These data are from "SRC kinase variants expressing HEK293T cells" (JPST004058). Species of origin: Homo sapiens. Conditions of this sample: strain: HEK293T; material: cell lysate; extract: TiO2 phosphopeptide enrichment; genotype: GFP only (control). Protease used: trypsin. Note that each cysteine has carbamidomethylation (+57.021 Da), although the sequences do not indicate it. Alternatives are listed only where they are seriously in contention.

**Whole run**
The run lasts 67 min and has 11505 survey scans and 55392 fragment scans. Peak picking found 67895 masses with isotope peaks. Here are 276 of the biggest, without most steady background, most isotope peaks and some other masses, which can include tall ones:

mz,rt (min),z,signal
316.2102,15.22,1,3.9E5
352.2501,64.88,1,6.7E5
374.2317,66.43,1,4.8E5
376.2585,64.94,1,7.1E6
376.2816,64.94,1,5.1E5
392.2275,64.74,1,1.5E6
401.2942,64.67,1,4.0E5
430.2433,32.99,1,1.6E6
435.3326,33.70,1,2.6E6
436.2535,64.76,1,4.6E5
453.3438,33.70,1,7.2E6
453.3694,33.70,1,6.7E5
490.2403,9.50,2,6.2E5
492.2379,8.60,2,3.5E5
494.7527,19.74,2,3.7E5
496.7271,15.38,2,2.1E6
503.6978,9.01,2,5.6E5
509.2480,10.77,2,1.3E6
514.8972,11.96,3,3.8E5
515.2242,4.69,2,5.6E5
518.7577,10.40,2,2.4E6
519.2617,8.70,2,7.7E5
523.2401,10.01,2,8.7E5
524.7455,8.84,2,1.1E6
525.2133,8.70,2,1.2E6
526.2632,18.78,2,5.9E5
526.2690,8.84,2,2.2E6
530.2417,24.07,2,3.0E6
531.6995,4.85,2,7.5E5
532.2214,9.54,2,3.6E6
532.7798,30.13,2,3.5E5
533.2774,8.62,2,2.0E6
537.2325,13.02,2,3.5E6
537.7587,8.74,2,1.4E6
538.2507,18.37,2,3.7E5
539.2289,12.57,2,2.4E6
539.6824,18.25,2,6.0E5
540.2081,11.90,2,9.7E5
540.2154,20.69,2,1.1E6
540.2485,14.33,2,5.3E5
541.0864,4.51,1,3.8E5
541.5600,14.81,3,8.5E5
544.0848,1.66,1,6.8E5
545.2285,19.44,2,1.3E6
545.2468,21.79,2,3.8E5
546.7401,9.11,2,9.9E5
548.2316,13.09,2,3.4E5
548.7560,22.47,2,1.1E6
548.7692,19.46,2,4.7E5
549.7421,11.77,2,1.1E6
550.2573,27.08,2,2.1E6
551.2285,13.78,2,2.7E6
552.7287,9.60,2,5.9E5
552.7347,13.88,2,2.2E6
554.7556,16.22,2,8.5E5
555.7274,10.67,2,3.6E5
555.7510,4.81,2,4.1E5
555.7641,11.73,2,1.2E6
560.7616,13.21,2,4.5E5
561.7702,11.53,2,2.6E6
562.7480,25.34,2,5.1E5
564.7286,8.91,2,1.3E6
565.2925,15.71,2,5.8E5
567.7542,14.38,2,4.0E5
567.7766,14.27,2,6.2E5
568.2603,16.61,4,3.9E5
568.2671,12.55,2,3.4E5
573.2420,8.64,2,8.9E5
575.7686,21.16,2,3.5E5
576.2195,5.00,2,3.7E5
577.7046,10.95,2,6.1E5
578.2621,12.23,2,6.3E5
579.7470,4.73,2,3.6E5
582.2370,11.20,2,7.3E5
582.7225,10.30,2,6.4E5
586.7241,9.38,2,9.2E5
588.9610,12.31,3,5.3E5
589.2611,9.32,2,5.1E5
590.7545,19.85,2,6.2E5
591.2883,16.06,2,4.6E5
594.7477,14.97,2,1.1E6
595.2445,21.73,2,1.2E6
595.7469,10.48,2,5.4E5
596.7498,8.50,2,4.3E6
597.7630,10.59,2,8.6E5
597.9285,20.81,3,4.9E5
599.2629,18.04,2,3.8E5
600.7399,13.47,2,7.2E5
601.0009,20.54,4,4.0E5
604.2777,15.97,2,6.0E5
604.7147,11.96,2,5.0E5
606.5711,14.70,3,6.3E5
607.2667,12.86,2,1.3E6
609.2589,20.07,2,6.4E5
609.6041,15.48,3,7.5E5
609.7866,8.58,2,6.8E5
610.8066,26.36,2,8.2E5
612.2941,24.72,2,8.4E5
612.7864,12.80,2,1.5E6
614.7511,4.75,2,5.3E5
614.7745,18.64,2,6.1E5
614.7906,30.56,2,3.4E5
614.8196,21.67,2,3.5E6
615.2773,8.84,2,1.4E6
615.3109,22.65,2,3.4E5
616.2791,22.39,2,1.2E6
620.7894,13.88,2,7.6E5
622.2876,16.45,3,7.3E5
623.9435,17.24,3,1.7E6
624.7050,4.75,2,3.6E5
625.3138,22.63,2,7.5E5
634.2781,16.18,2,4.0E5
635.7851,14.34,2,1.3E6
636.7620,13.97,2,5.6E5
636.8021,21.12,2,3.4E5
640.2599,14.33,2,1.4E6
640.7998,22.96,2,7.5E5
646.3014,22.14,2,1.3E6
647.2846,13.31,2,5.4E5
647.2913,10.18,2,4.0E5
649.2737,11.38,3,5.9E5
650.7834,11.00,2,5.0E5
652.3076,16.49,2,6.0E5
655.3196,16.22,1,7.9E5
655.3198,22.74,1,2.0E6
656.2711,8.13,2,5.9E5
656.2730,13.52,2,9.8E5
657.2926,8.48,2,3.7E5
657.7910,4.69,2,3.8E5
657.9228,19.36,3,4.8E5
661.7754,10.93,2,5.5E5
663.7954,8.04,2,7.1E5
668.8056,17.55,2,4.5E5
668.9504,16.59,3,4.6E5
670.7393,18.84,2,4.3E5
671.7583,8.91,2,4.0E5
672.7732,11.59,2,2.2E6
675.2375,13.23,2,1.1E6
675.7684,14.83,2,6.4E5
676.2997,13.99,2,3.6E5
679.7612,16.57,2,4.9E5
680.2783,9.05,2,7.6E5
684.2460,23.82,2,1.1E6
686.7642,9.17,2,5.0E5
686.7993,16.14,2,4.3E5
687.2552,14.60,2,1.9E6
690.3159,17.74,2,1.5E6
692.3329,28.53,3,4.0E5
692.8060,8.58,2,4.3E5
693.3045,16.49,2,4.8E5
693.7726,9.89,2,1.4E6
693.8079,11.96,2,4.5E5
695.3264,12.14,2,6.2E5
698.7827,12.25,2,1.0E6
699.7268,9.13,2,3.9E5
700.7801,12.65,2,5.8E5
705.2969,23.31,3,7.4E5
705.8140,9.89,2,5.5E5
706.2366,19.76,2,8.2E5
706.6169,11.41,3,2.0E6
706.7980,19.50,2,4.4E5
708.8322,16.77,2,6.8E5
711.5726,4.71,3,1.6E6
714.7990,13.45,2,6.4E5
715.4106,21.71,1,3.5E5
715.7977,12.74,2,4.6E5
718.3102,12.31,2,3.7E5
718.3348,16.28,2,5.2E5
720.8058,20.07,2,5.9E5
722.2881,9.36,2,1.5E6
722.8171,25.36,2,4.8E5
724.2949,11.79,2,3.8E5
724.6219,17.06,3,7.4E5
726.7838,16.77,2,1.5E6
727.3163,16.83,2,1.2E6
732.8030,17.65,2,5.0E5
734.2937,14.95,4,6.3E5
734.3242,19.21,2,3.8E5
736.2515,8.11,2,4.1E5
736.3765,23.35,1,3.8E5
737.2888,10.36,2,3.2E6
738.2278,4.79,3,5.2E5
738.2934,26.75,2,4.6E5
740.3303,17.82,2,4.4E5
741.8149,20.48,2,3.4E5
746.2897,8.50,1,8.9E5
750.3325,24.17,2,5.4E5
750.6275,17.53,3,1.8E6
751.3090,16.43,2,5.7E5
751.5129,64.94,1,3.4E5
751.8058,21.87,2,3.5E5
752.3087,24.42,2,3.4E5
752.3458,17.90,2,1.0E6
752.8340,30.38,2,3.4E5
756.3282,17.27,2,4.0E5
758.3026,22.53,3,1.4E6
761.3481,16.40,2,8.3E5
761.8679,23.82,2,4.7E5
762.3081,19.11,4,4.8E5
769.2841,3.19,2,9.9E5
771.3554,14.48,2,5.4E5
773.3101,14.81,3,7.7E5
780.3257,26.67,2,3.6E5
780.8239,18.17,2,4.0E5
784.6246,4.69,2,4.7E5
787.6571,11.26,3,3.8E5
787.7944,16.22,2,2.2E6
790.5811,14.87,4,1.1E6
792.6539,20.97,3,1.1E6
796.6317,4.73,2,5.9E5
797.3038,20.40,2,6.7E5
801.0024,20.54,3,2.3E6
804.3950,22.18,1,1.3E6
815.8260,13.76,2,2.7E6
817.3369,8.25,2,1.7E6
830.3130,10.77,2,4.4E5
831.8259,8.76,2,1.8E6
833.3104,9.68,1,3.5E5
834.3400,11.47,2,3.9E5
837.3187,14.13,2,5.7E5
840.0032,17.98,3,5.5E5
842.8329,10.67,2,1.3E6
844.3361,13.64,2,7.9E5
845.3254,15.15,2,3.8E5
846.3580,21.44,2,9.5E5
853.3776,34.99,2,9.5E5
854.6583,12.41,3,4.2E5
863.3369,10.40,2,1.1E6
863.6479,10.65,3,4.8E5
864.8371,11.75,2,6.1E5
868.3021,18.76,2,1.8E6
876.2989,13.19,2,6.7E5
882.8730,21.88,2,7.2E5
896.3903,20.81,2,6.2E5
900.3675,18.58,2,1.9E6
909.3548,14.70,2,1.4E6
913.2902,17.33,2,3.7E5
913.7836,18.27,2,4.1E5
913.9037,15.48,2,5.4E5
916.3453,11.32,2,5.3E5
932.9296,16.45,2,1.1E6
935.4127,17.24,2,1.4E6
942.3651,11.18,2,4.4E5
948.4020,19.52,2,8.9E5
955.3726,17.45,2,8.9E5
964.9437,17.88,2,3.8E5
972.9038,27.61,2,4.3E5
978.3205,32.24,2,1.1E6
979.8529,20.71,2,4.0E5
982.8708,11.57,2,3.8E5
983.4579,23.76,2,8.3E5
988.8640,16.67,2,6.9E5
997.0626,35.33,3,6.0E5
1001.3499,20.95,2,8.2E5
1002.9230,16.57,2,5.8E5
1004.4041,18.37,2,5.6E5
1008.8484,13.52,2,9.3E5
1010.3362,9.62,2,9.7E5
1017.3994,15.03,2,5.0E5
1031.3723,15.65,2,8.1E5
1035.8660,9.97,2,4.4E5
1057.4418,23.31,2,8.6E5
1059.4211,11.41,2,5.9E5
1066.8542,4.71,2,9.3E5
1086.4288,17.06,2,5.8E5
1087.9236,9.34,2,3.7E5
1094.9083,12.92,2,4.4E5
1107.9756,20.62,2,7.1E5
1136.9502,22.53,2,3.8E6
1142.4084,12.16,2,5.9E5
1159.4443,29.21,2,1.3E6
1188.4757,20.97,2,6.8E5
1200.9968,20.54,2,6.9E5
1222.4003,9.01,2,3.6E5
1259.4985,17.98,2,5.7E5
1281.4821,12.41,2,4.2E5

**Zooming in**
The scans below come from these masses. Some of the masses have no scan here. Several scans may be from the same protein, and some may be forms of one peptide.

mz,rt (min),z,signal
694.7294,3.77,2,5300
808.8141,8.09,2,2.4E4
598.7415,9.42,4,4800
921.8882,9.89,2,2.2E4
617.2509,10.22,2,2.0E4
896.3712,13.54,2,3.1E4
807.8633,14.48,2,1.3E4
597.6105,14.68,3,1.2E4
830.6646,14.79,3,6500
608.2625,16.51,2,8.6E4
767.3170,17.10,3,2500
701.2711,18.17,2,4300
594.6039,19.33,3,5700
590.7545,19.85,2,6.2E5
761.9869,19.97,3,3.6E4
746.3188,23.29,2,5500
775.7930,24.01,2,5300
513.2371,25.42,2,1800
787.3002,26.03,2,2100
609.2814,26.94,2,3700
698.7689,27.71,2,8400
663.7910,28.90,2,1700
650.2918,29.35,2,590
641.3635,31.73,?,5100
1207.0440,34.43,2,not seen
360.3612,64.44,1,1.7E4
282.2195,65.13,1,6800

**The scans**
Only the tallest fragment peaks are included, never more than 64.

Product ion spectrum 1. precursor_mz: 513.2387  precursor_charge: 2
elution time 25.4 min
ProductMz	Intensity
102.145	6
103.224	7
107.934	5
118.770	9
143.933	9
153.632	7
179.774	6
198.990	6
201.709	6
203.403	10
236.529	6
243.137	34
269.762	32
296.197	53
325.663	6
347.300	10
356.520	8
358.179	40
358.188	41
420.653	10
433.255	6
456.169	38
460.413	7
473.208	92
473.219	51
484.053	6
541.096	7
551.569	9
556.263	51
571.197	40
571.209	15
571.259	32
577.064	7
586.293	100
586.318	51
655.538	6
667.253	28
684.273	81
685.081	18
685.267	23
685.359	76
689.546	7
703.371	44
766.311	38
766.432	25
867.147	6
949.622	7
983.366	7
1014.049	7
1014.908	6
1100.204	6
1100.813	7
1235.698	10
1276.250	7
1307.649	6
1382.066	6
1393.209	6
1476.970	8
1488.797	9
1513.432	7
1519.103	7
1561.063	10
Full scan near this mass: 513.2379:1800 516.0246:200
Candidate peptides:
  ELVLDNS(ph)R [firm, 99%]
Source protein: Acidic leucine-rich nuclear phosphoprotein 32 family member A (ANP32A, P39687)
Peaks accounted for:
b2 243.137
y3-H3PO4 358.179
y3 456.169
y4-H3PO4 473.208
y4 571.197
y5-H3PO4 586.293
y5-NH3 667.253
y5 684.273
y6-H3PO4 685.359
y6-NH3 766.311

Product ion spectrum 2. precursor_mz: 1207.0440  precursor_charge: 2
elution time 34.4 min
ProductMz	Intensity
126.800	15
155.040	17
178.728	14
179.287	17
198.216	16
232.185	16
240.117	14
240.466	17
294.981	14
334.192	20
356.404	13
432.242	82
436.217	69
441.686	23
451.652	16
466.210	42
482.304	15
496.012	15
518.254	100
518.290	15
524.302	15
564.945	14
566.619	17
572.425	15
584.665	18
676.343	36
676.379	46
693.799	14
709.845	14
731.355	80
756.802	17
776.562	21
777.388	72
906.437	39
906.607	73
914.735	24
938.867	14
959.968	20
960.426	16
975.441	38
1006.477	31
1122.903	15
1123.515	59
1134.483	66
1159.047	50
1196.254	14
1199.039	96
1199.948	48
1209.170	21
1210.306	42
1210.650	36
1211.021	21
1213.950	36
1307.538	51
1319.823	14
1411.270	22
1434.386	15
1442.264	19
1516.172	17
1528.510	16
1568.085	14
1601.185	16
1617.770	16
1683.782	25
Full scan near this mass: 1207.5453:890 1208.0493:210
Candidate peptides:
  VKAS(ph)PITNDGEDEFVPSDGLDK [good, 90%]
Source protein: DNA topoisomerase 2-beta (TOP2B, Q02880)
Peaks accounted for:
y4 432.242
b4 466.210
b6 676.343
y7 731.355
b7 777.388
b9 1006.477
b12 1307.538

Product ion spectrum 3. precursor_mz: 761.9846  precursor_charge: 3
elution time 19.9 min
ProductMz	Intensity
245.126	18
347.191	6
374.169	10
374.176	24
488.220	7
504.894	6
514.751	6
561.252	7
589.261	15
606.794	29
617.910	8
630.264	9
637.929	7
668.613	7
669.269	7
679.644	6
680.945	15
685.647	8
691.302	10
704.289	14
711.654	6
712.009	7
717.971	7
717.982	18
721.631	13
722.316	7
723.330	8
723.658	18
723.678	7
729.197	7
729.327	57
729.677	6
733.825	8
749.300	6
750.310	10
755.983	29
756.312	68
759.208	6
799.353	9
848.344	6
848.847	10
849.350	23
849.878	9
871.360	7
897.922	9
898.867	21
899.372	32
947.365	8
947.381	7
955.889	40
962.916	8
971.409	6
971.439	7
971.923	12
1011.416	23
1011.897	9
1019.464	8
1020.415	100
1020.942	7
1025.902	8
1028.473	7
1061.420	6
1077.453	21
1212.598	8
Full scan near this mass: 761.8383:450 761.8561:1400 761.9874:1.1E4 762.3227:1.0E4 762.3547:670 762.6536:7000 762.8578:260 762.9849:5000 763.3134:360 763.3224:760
Candidate peptides:
  MLENTDNSS(ph)PSTEHSQGLEK [fair, 70%]
  MLENTDNS(ph)SPSTEHSQGLEK [speculative, 20%]
Source protein: Zinc finger CCCH-type antiviral protein 1-like (ZC3HAV1L, Q96H79)
Fragments explained for the leading candidate:
b3 374.176
b4 488.220
y9^2+ 514.751
b5 589.261
y11^2+ 606.794
b6 704.289
parent-H3PO4^3+ 729.327
parent-H2O^3+ 755.983
parent-NH3^3+ 756.312
y15-H3PO4^2+ 799.353
y15^2+ 848.344
y15^2+ isotope 848.847
y16-H3PO4^2+ 849.878
y16^2+ 898.867
b17-H3PO4^2+ 899.372
y17-NH3^2+ 947.381
y17^2+ 955.889
y18-H3PO4^2+ 971.439
y18-H2O^2+ 1011.416
y18-NH3^2+ 1011.897
y18^2+ 1020.415
y11 1212.598

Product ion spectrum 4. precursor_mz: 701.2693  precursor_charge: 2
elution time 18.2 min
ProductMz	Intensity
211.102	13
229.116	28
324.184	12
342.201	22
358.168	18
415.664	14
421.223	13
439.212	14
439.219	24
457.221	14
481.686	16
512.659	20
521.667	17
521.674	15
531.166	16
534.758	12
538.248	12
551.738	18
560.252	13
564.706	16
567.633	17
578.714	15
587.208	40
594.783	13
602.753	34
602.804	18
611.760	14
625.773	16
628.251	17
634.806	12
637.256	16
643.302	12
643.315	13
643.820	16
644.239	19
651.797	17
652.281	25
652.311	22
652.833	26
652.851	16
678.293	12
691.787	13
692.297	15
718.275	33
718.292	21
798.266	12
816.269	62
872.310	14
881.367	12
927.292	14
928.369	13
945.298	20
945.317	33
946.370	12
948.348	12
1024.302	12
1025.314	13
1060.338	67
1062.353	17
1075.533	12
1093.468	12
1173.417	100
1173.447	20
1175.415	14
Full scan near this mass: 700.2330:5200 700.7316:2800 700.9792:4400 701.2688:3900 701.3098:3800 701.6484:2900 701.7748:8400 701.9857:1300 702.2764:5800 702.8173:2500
Candidate peptides:
  EVLDEDT(ph)DEEK [good, 90%]
Source protein: Rab GTPase-activating protein 1 (RABGAP1, Q9Y3P9)
Peaks accounted for:
b2 229.116
b3 342.201
b4-H2O 439.219
b4 457.221
y8-H3PO4^2+ 481.686
y8-H2O^2+ 521.667
y9^2+ 587.208
parent-H3PO4^2+ 652.281
y6-H3PO4 718.292
y6-H2O 798.266
y6 816.269
y7-H2O 927.292
y7 945.317
y8 1060.338
y9 1173.417

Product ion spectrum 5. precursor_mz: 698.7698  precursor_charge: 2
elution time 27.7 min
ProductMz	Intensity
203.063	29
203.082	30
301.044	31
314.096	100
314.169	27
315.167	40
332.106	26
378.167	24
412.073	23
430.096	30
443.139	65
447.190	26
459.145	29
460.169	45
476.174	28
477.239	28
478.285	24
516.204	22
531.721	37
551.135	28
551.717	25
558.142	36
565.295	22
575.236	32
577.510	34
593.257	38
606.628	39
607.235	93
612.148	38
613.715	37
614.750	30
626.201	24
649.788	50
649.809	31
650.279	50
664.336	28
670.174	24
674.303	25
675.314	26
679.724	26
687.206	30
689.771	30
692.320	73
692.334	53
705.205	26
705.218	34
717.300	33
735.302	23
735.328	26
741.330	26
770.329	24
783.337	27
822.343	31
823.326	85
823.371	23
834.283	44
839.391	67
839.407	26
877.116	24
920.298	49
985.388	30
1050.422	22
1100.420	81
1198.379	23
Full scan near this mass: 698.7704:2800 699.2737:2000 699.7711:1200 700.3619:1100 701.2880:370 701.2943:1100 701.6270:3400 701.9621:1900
Candidate peptides:
  VVDYSQFQES(ph)D [firm, 99%]
Source protein: Nuclear ubiquitous casein and cyclin-dependent kinase substrate 1 (NUCKS1, Q9H1E3)
Peaks accounted for:
y2-H3PO4 203.063
y2 301.044
b3 314.169
y3-H3PO4 332.106
y3-H2O 412.073
y4-H3PO4 460.169
b4 477.239
y4 558.142
y5-H3PO4 607.235
parent-H3PO4^2+ 649.788
b6-H2O 674.303
y5-H2O 687.206
parent-H2O^2+ 689.771
b6 692.320
y5 705.218
y6-H3PO4 735.302
b7 839.391
y7 920.298
y8-H3PO4 985.388
y9-H3PO4 1100.420
y9 1198.379

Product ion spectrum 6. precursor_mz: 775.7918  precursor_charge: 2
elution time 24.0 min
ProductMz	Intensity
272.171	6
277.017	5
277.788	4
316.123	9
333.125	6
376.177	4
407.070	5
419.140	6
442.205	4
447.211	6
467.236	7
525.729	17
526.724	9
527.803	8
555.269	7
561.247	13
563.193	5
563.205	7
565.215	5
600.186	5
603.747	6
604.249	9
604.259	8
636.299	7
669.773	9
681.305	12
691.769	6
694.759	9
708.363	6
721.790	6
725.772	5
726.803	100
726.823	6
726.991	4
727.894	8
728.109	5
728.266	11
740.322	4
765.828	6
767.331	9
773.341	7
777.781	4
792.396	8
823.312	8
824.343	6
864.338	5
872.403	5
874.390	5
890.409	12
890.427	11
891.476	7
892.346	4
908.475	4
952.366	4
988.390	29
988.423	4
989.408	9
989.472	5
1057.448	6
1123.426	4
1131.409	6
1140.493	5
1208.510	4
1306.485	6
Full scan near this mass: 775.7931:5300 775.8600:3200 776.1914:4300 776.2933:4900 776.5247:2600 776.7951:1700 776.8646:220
Candidate peptides:
  (pyro)-QGYACPYYHNS(ph)K [firm, 99%]
Source protein: RING finger protein unkempt homolog (UNK, Q9C0B0)
Peaks accounted for:
y4-H3PO4 467.236
y8-H3PO4^2+ 525.729
y9-H3PO4^2+ 561.247
b5 563.193
y4 565.215
y10^2+ 691.769
parent-H3PO4^2+ 726.803
y5 728.266
b7 823.312
y7-H3PO4 890.409
y7 988.390
b9 1123.426
y8-NH3 1131.409
b11-H3PO4 1306.485

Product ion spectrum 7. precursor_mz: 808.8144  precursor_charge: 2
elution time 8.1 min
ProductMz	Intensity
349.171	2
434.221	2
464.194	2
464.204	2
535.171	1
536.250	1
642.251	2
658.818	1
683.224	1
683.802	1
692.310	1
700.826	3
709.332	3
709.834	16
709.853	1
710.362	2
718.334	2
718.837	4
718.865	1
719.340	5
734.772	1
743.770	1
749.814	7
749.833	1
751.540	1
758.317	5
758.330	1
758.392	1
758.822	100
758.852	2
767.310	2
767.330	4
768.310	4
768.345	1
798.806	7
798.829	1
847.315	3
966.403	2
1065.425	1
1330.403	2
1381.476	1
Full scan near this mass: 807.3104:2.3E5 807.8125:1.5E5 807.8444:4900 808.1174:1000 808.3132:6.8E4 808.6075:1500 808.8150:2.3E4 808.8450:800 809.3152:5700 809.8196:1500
Candidate peptides:
  CSM(ox)CKY(ph)ASVEASK [tentative, 45%]
  CSM(ox)CKYAS(ph)VEASK [speculative, 10%]
Source protein: Transcriptional repressor CTCFL (CTCFL, Q8NI51), if the peptide is right
Fragments explained for the leading candidate:
y4 434.221
b5 683.224

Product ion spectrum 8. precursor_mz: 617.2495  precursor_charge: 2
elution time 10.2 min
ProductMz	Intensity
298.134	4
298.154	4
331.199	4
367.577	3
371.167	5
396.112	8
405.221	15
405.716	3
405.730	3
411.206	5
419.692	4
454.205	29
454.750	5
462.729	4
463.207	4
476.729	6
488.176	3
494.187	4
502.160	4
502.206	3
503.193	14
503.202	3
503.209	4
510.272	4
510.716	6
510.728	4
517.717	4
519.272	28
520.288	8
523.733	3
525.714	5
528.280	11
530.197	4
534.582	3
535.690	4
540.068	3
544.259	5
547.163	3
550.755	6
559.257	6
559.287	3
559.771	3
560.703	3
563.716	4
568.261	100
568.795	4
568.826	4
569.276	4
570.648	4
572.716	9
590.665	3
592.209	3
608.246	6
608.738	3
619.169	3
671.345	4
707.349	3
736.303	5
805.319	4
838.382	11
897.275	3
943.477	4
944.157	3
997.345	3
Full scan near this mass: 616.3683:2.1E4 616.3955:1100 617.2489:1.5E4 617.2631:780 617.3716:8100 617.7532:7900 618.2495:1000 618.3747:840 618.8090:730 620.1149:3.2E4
Candidate peptides:
  LDS(ph)PSRS(ph)PSK [good, 90%]
Source protein: Phospholipid transfer protein C2CD2L (C2CD2L, O14523)
Peaks accounted for:
y3 331.199
y6^2+ 371.167
b3 396.112
y7^2+ 419.692
y8-H3PO4^2+ 454.205
y8-H2O^2+ 494.187
y8^2+ 503.193
b9-NH3^2+ 535.690
y9^2+ 560.703
parent-H3PO4^2+ 568.261
parent-H2O^2+ 608.246
parent-NH3^2+ 608.738
b6 736.303
b7-H3PO4 805.319
y7 838.382

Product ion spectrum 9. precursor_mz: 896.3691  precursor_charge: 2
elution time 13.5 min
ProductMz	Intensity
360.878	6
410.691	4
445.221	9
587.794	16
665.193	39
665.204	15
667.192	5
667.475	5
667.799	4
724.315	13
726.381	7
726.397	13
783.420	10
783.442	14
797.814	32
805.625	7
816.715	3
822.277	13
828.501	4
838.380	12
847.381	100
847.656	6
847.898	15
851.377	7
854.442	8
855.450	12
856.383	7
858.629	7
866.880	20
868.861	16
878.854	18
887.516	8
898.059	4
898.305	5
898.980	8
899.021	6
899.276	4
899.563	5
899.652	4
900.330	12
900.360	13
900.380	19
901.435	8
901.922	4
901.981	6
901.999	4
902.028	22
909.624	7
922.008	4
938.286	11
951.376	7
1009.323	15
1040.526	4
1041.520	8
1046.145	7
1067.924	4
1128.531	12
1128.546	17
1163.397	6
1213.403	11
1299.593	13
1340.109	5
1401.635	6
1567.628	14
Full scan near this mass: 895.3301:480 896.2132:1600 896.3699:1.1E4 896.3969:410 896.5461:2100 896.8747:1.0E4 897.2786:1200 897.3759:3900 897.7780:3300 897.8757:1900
Candidate peptides:
  HS(ph)STGDSADAGPPAAGSAR [speculative, 35%]
  HSS(ph)TGDSADAGPPAAGSAR [speculative, 30%]
  HSST(ph)GDSADAGPPAAGSAR [speculative, 25%]
Source protein: Capping protein-inhibiting regulator of actin dynamics (CRACD, Q6ZU35)
Fragments explained for the leading candidate:
b6 665.193
y8 726.381
y9 783.420
parent-H3PO4^2+ 847.381
y10 854.442
b9 938.286
b10 1009.323
y12 1040.526
b12 1163.397
y15 1299.593

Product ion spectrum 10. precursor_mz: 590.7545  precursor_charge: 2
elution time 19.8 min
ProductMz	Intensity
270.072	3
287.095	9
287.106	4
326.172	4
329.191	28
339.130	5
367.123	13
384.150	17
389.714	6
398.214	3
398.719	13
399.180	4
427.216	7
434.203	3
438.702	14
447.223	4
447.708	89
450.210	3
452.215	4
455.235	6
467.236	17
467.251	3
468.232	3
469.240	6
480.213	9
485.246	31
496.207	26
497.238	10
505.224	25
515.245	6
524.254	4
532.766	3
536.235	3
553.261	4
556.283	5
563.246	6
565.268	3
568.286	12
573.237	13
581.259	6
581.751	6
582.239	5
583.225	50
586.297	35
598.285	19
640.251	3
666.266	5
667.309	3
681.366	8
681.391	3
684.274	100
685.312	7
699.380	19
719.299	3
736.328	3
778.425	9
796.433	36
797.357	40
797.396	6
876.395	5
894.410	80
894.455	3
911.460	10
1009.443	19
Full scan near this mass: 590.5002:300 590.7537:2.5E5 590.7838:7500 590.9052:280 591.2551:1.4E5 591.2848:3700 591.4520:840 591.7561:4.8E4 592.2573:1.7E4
Candidate peptides:
  GNDPLTSS(ph)PGR [firm, 98%]
Source protein: DNA replication licensing factor MCM2 (MCM2, P49736)
Peaks accounted for:
b3-NH3 270.072
b3 287.095
int(DPL) 326.172
y3 329.191
b4-NH3 367.123
b4 384.150
y4-H3PO4 398.214
y8-H3PO4^2+ 398.719
y7^2+ 399.180
int(DPLT) 427.216
y8-H2O^2+ 438.702
y8^2+ 447.708
a5 469.240
b5-NH3 480.213
y5-H3PO4 485.246
y9-H2O^2+ 496.207
b5 497.238
y9^2+ 505.224
b6-NH3 581.259
parent-H2O^2+ 581.751
parent-NH3^2+ 582.239
y5 583.225
y6-H3PO4 586.297
b6 598.285
y6-H2O 666.266
b7-H2O 667.309
y6 684.274
b7 685.312
y7-H3PO4 699.380
y8-H3PO4 796.433
y7 797.357
y8-H2O 876.395
y8 894.410
y9-H3PO4 911.460
y9 1009.443

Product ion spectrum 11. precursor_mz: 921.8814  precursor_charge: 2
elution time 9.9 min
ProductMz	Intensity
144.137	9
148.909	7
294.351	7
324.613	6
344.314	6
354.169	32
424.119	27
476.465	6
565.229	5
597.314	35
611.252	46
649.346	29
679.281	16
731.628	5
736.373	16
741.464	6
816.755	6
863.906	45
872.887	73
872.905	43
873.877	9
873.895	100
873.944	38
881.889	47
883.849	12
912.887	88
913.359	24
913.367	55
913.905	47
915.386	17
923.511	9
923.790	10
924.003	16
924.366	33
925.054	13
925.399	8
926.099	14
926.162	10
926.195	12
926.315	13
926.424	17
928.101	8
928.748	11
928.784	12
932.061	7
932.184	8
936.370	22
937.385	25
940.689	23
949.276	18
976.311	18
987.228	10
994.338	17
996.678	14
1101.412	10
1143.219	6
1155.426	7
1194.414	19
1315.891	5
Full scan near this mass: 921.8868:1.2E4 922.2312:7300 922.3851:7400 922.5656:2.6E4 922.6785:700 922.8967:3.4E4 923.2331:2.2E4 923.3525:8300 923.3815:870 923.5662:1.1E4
Candidate peptides:
  HS(ph)AGSGAEESNSSSTVQK [tentative, 45%]
  HSAGS(ph)GAEESNSSSTVQK [speculative, 10%]
Source protein: UPF0688 protein C1orf174 (C1orf174, Q8IYL3), if the peptide is right
Fragments explained for the leading candidate:
y6 649.346
b8-H3PO4 679.281
y7 736.373
parent-H3PO4^2+ 872.887
parent-H2O^2+ 912.887
parent-NH3^2+ 913.367
b12 1194.414

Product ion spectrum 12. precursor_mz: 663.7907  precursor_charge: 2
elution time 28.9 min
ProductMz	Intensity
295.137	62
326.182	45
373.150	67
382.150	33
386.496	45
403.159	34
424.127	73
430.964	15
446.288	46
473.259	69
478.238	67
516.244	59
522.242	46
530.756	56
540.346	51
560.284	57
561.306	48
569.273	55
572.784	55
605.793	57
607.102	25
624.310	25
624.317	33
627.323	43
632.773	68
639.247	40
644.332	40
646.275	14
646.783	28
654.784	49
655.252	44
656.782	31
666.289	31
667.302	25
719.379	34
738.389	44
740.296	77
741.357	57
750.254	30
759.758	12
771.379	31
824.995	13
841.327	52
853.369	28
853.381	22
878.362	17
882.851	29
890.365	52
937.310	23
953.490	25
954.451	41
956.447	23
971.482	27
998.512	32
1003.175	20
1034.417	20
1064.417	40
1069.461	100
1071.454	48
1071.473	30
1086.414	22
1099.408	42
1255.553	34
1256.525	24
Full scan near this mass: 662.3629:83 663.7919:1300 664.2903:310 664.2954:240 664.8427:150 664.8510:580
Candidate peptides:
  AWDTLTS(ph)PNNK [firm, 98%]
Source protein: Serine/threonine-protein kinase LATS2 (LATS2, Q9NRM7)
Peaks accounted for:
b3 373.150
b5-H2O 569.273
y5 639.247
parent-H2O^2+ 654.784
y6 740.296
y7 853.381
y9-H3PO4 971.482
y9 1069.461

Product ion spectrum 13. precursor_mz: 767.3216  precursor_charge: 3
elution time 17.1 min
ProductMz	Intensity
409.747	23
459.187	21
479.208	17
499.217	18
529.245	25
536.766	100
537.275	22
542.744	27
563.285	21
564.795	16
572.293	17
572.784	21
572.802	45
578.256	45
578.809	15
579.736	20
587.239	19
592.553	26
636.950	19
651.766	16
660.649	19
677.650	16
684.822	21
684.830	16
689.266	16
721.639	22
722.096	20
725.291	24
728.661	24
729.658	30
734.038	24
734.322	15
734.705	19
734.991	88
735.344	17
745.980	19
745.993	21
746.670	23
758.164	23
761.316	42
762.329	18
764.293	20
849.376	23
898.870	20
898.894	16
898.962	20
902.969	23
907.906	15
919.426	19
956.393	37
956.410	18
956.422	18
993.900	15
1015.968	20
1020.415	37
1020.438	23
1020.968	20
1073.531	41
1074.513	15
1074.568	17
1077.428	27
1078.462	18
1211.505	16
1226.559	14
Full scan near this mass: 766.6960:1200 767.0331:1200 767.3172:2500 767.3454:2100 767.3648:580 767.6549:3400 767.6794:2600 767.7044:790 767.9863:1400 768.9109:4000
Candidate peptides:
  M(ox)LENTDNSSPSTEHS(ph)QGLEK [speculative, 30%]
  M(ox)LENTDNSS(ph)PSTEHSQGLEK [speculative, 15%]
  M(ox)LENTDNSSPS(ph)TEHSQGLEK [speculative, 10%]
Source protein: Zinc finger CCCH-type antiviral protein 1-like (ZC3HAV1L, Q96H79), if the peptide is right
Fragments explained for the leading candidate:
b5-H2O 587.239
y13-H3PO4^2+ 684.822
y13-NH3^2+ 725.291
parent-CH4SO^3+ 745.980
parent-H2O^3+ 761.316
y16^2+ 898.870
y18^2+ 1020.415
b19^2+ 1077.428

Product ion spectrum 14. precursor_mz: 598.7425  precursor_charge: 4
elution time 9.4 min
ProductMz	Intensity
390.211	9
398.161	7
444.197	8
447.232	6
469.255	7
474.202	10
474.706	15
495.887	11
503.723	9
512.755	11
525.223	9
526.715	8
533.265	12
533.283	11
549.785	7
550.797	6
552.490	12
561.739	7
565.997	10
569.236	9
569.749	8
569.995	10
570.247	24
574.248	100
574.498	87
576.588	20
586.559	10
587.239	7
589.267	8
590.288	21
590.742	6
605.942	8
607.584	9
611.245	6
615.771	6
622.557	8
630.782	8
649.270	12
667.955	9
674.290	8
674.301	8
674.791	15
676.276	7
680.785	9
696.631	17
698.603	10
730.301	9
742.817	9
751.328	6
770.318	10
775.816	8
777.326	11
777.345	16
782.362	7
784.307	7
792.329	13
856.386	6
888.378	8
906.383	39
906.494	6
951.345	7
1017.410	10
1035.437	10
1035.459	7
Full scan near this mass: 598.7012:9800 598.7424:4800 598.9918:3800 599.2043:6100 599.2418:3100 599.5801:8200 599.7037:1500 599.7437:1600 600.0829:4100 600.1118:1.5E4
Candidate peptides:
  S(ph)HSDASVGSHSSTESEHGSSSPR [tentative, 40%]
  SHSDAS(ph)VGSHSSTESEHGSSSPR [speculative, 15%]
  SHSDASVGS(ph)HSSTESEHGSSSPR [speculative, 15%]
  SHS(ph)DASVGSHSSTESEHGSSSPR [speculative, 15%]
Source protein: Dynamin-binding protein (DNMBP, Q6XZF7)
Fragments explained for the leading candidate:
b10-H3PO4^2+ 474.202
y5 533.265
parent-H3PO4^4+ 574.248
parent-H3PO4^4+ isotope 574.498
y17^3+ 576.588
y6 590.288
y13^2+ 674.290
b14-H3PO4^2+ 676.276
y21^3+ 696.631
y14^2+ 742.817
y15-H2O^2+ 777.326
b16-H3PO4^2+ 784.307
y8 856.386
y21-H2O^2+ 1035.437

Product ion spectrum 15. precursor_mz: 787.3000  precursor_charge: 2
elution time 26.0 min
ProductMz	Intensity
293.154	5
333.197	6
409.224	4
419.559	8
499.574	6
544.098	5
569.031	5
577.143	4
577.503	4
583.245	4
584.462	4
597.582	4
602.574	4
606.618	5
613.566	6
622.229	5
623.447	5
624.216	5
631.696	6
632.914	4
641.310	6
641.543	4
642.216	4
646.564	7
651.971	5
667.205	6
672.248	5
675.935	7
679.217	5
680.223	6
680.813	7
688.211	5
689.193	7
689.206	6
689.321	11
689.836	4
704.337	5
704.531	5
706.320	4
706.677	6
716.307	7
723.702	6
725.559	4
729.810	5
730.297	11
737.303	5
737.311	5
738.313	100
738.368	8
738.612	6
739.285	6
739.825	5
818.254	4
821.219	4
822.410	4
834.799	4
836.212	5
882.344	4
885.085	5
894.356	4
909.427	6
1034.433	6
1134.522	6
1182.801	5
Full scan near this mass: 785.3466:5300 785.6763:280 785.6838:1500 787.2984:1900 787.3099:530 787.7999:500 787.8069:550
Candidate peptides:
  DKES(ph)GGSGSS(ph)LFSR [speculative, 15%]
  DKES(ph)GGSGS(ph)SLFSR [speculative, 15%]
  DKES(ph)GGS(ph)GSSLFSR [speculative, 10%]
  DKES(ph)GGSGSSLFS(ph)R [speculative, 5%]
Source protein: Monocarboxylate transporter 10 (SLC16A10, Q8TF71), if the peptide is right
Fragments explained for the leading candidate:
y3 409.224
parent-H3PO4^2+ 738.313
y8-H3PO4 822.410
y10 1034.433

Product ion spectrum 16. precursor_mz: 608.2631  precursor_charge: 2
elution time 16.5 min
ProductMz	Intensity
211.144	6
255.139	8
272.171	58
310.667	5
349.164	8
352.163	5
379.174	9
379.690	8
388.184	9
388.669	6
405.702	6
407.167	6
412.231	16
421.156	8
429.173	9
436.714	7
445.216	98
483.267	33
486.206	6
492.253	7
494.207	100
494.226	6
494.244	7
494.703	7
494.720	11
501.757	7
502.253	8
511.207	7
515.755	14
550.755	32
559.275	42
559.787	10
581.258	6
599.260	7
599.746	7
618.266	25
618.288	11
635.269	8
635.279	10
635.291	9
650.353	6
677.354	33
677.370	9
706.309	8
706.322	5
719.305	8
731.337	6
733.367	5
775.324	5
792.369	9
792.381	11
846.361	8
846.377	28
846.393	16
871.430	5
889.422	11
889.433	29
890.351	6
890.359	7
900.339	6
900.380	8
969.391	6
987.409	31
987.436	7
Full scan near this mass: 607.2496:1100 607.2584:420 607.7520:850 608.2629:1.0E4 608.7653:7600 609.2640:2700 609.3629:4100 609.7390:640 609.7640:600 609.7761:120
Candidate peptides:
  DLPDGHAAS(ph)PR [firm, 99%]
Source protein: Calmodulin-regulated spectrin-associated protein 3 (CAMSAP3, Q9P1Y5)
Peaks accounted for:
int(LP) 211.144
y2 272.171
y6-H3PO4^2+ 310.667
int(PDGH) 407.167
y4-H3PO4 412.231
y3-H2O 421.156
y9-H3PO4^2+ 445.216
y5-H3PO4 483.267
y9^2+ 494.207
y10-H3PO4^2+ 501.757
y10^2+ 550.755
parent-H3PO4^2+ 559.275
parent-H2O^2+ 599.260
parent-NH3^2+ 599.746
b6 635.279
y7-H3PO4 677.354
b7 706.309
y7 775.324
y8-H3PO4 792.369
b9-H3PO4 846.377
y9-H3PO4 889.433
y8 890.351
y9-H2O 969.391
y9 987.409

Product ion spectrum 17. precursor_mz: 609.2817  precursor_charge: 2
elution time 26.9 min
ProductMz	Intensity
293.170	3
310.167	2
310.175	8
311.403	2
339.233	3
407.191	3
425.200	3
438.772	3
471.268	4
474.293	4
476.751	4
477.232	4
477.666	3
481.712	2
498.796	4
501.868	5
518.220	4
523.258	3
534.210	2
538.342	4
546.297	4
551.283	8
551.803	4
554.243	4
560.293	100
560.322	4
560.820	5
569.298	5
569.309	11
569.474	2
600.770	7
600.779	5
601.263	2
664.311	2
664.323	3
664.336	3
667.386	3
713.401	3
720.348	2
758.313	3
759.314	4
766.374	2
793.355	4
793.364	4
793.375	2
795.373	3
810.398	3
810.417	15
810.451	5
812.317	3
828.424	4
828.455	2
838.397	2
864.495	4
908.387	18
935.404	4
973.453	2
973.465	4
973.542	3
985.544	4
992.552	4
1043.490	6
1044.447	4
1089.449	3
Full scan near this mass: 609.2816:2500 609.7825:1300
Candidate peptides:
  RS(ph)LNLEDYK [firm, 98%]
Source protein: RNA polymerase-associated protein RTF1 homolog (RTF1, Q92541)
Peaks accounted for:
y2 310.175
y3-H2O 407.191
y3 425.200
b4-NH3 534.210
y4 554.243
parent-H3PO4^2+ 560.293
parent-NH3^2+ 600.770
b5 664.323
b6 793.364
b7-H3PO4 810.417
b7 908.387
b8-H3PO4 973.465
y8-NH3 1044.447

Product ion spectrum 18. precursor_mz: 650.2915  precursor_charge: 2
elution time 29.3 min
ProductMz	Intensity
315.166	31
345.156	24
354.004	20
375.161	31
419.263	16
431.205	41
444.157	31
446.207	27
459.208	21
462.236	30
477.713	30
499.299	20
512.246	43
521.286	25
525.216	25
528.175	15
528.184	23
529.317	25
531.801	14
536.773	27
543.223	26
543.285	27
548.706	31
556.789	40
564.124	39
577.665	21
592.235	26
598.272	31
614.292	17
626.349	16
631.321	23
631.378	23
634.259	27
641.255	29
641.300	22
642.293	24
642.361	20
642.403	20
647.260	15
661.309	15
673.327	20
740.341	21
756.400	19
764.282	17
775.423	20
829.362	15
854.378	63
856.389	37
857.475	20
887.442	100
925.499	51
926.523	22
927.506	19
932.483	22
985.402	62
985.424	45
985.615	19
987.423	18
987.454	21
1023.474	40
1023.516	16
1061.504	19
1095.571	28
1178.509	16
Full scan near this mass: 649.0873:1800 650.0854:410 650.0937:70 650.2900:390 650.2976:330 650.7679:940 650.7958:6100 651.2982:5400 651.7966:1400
Candidate peptides:
  SQVMNVIGS(ph)ER [firm, 99%]
Source protein: Dedicator of cytokinesis protein 1 (DOCK1, Q14185)
Peaks accounted for:
b3 315.166
b4 446.207
y4 528.184
b5-NH3 543.223
y5-H3PO4 543.285
y10-NH3^2+ 598.272
y5 641.255
b6-H2O 641.300
b6-NH3 642.293
y6-H3PO4 642.361
y6 740.341
y7-H3PO4 756.400
y7 854.378
y8-H3PO4 887.442
y8 985.424

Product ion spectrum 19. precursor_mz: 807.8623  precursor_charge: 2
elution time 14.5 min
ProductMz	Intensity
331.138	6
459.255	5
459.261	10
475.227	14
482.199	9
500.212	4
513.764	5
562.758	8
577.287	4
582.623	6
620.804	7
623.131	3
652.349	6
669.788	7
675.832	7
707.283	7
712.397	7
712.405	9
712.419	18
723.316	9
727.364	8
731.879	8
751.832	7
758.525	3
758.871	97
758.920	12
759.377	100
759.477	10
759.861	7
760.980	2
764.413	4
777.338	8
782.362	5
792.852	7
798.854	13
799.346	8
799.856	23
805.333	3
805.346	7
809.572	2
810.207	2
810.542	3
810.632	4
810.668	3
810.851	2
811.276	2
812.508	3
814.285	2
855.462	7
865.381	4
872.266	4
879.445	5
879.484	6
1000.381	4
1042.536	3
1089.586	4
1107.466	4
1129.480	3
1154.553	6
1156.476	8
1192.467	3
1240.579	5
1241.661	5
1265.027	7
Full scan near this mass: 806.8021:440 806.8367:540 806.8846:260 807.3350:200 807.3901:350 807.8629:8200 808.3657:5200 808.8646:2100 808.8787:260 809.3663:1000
Candidate peptides:
  YISENES(ph)PRPSQK [fair, 70%]
  YIS(ph)ENESPRPSQK [speculative, 20%]
Source protein: Ubiquitin carboxyl-terminal hydrolase 1 (USP1, O94782)
Fragments explained for the leading candidate:
y4 459.255
b4-H2O 475.227
y10-H3PO4^2+ 577.287
y11-H3PO4^2+ 620.804
y11^2+ 669.788
y6 712.405
parent-H3PO4^2+ 758.871
parent-H3PO4^2+ isotope 759.377
parent-H2O^2+ 798.854
parent-NH3^2+ 799.346
b7-H3PO4 805.333
b8 1000.381
b9 1156.476
y11-H3PO4 1240.579

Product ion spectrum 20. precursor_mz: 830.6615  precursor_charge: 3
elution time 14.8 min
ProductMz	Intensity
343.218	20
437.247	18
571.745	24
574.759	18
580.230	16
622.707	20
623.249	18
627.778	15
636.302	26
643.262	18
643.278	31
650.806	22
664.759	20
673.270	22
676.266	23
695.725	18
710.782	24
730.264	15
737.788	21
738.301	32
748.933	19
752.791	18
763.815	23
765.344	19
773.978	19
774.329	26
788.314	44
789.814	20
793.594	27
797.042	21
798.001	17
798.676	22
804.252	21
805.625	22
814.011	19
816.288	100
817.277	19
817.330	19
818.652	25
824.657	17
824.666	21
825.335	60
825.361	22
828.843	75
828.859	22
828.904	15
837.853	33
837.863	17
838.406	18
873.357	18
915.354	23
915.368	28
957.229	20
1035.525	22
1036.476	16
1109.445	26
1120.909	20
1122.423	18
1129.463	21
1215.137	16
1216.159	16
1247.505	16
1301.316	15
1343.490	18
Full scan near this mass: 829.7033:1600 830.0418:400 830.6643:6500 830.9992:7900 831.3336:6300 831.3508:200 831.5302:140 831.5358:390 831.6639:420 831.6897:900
Candidate peptides:
  THCAATPSSSEDTETVSNS(ph)SEGR [tentative, 45%]
  THCAATPSSSEDTETVSNSS(ph)EGR [speculative, 35%]
  THCAATPSSSEDTETVS(ph)NSSEGR [speculative, 5%]
Source protein: Autophagy-related protein 13 (ATG13, O75143)
Fragments explained for the leading candidate:
y11-H3PO4^2+ 574.759
b13^2+ 673.270
b14^2+ 737.788
b15^2+ 788.314
parent-H3PO4^3+ 798.001
y7 816.288
parent-H2O^3+ 824.657
b16-H2O^2+ 828.843
b16^2+ 837.853
y8 915.354
b22-H3PO4^2+ 1109.445
b21-H2O^2+ 1120.909
b11 1129.463
y12-H2O 1343.490

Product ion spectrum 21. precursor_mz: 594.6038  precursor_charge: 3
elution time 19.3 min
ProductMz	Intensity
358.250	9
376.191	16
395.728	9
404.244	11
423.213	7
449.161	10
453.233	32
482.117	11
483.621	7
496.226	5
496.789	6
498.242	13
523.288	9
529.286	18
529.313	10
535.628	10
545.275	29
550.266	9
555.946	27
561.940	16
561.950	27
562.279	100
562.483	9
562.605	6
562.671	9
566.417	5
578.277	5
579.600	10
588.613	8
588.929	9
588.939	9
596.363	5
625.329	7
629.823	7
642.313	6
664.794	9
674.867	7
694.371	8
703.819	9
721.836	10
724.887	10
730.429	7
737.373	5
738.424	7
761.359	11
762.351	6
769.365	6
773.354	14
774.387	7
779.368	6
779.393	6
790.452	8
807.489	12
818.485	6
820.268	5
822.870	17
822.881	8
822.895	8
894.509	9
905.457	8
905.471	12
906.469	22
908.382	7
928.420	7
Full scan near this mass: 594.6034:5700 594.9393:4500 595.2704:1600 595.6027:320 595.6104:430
Candidate peptides:
  HTTSVS(ph)PSPAGRS(ph)PLK [tentative, 60%]
  HTTS(ph)VSPSPAGRS(ph)PLK [speculative, 15%]
  HT(ph)TSVSPSPAGRS(ph)PLK [speculative, 10%]
Source protein: Dedicator of cytokinesis protein 4 (DOCK4, Q8N1I0)
Fragments explained for the leading candidate:
y8-H3PO4^2+ 404.244
y8^2+ 453.233
y10^2+ 545.275
parent-H3PO4^3+ 561.950
parent-NH3^3+ 588.929
y6 737.373
b15-H3PO4^2+ 769.365
b8-H3PO4 779.368
y8-H3PO4 807.489
y15^2+ 822.870
y9-H3PO4 894.509
y8 905.457

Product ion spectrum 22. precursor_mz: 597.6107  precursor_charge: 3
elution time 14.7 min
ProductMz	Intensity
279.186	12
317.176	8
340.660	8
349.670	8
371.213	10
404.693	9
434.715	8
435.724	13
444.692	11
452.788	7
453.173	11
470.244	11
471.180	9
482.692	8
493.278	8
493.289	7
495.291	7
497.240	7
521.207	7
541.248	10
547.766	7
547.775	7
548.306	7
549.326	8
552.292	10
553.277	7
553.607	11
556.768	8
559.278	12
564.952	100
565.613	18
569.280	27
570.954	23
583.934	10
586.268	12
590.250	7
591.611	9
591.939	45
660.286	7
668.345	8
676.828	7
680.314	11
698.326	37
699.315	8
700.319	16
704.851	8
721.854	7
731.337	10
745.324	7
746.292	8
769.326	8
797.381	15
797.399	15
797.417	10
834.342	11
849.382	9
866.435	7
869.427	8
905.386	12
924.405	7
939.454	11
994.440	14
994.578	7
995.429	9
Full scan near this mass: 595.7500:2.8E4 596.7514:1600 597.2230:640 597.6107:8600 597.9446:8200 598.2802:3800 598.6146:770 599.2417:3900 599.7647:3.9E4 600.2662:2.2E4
Candidate peptides:
  RPAS(ph)VSSSAAVEHEQR [fair, 75%]
  RPASVS(ph)SSAAVEHEQR [speculative, 15%]
  RPASVSS(ph)SAAVEHEQR [speculative, 5%]
Source protein: Interferon regulatory factor 2-binding protein 2 (IRF2BP2, Q7Z5L9)
Fragments explained for the leading candidate:
y5-H2O^2+ 340.660
y5^2+ 349.670
y7^2+ 434.715
y8^2+ 470.244
b5-H3PO4 493.289
parent-H3PO4^3+ 564.952
y4 569.280
parent-H2O^3+ 591.611
parent-NH3^3+ 591.939
b6-H2O 660.286
b13^2+ 680.314
y5 698.326
y14^2+ 769.326
y6 797.381
b8-H2O 834.342
b9-H2O 905.386
y8 939.454
b10 994.440

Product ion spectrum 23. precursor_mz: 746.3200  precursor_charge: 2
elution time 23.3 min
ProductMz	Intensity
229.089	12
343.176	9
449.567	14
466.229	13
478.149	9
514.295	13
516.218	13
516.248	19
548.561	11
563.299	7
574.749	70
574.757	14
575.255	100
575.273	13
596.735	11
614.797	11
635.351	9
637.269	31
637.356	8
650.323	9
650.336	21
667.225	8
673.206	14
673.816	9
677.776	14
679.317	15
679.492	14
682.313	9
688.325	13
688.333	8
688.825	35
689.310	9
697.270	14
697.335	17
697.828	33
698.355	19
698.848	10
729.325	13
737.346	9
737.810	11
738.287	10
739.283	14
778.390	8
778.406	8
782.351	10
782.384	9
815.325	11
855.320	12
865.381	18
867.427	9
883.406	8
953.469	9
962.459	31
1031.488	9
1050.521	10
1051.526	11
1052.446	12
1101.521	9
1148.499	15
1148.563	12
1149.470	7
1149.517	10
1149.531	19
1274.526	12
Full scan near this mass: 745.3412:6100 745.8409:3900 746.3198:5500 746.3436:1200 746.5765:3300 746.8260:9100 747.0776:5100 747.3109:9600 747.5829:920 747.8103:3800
Candidate peptides:
  FAGSS(ph)PSQSSMVAR [good, 95%]
Source protein: Interleukin-1 receptor-associated kinase 1 (IRAK1, P51617)
Peaks accounted for:
y10-H3PO4^2+ 516.248
y5 563.299
y12^2+ 637.269
parent-H3PO4^2+ 697.335
parent-NH3^2+ 737.810
y7 778.390
y10-H3PO4 1031.488
b12-H3PO4 1148.499

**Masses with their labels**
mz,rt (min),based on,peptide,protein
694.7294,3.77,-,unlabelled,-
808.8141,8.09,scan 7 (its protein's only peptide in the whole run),CSM(ox)CKY(ph)ASVEASK (only a guess),"CTCFL, if the peptide is right (rests on one peptide)"
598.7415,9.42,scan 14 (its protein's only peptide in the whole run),S(ph)HSDASVGSHSSTESEHGSSSPR (site uncertain),DNMBP (rests on one peptide)
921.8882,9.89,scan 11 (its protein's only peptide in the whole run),HS(ph)AGSGAEESNSSSTVQK (only a guess),"C1orf174, if the peptide is right (rests on one peptide)"
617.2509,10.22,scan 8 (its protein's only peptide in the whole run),LDS(ph)PSRS(ph)PSK,C2CD2L (rests on one peptide)
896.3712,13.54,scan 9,HS(ph)STGDSADAGPPAAGSAR (site uncertain),CRACD
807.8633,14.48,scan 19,YISENES(ph)PRPSQK (site uncertain),USP1
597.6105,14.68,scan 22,RPAS(ph)VSSSAAVEHEQR (site uncertain),IRF2BP2
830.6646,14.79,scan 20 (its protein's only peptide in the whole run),THCAATPSSSEDTETVSNS(ph)SEGR (site uncertain),ATG13 (rests on one peptide)
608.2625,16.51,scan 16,DLPDGHAAS(ph)PR,CAMSAP3
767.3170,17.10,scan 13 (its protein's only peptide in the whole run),M(ox)LENTDNSSPSTEHS(ph)QGLEK (only a guess),"ZC3HAV1L, if the peptide is right (rests on one peptide)"
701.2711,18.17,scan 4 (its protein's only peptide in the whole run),EVLDEDT(ph)DEEK,RABGAP1 (rests on one peptide)
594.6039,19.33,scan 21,HTTSVS(ph)PSPAGRS(ph)PLK (site uncertain),DOCK4
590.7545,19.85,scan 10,GNDPLTSS(ph)PGR,MCM2
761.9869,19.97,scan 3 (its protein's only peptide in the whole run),MLENTDNSS(ph)PSTEHSQGLEK (site uncertain),ZC3HAV1L (rests on one peptide)
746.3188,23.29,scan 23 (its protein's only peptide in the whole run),FAGSS(ph)PSQSSMVAR,IRAK1 (rests on one peptide)
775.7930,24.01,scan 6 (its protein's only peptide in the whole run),(pyro)-QGYACPYYHNS(ph)K,UNK (rests on one peptide)
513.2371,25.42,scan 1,ELVLDNS(ph)R,ANP32A
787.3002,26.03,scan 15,DKES(ph)GGSGSS(ph)LFSR (only a guess),"SLC16A10, if the peptide is right"
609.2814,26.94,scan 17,RS(ph)LNLEDYK,RTF1
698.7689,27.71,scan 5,VVDYSQFQES(ph)D,NUCKS1
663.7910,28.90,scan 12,AWDTLTS(ph)PNNK,LATS2
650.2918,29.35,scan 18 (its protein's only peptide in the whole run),SQVMNVIGS(ph)ER,DOCK1 (rests on one peptide)
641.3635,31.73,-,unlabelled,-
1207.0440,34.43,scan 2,VKAS(ph)PITNDGEDEFVPSDGLDK,TOP2B
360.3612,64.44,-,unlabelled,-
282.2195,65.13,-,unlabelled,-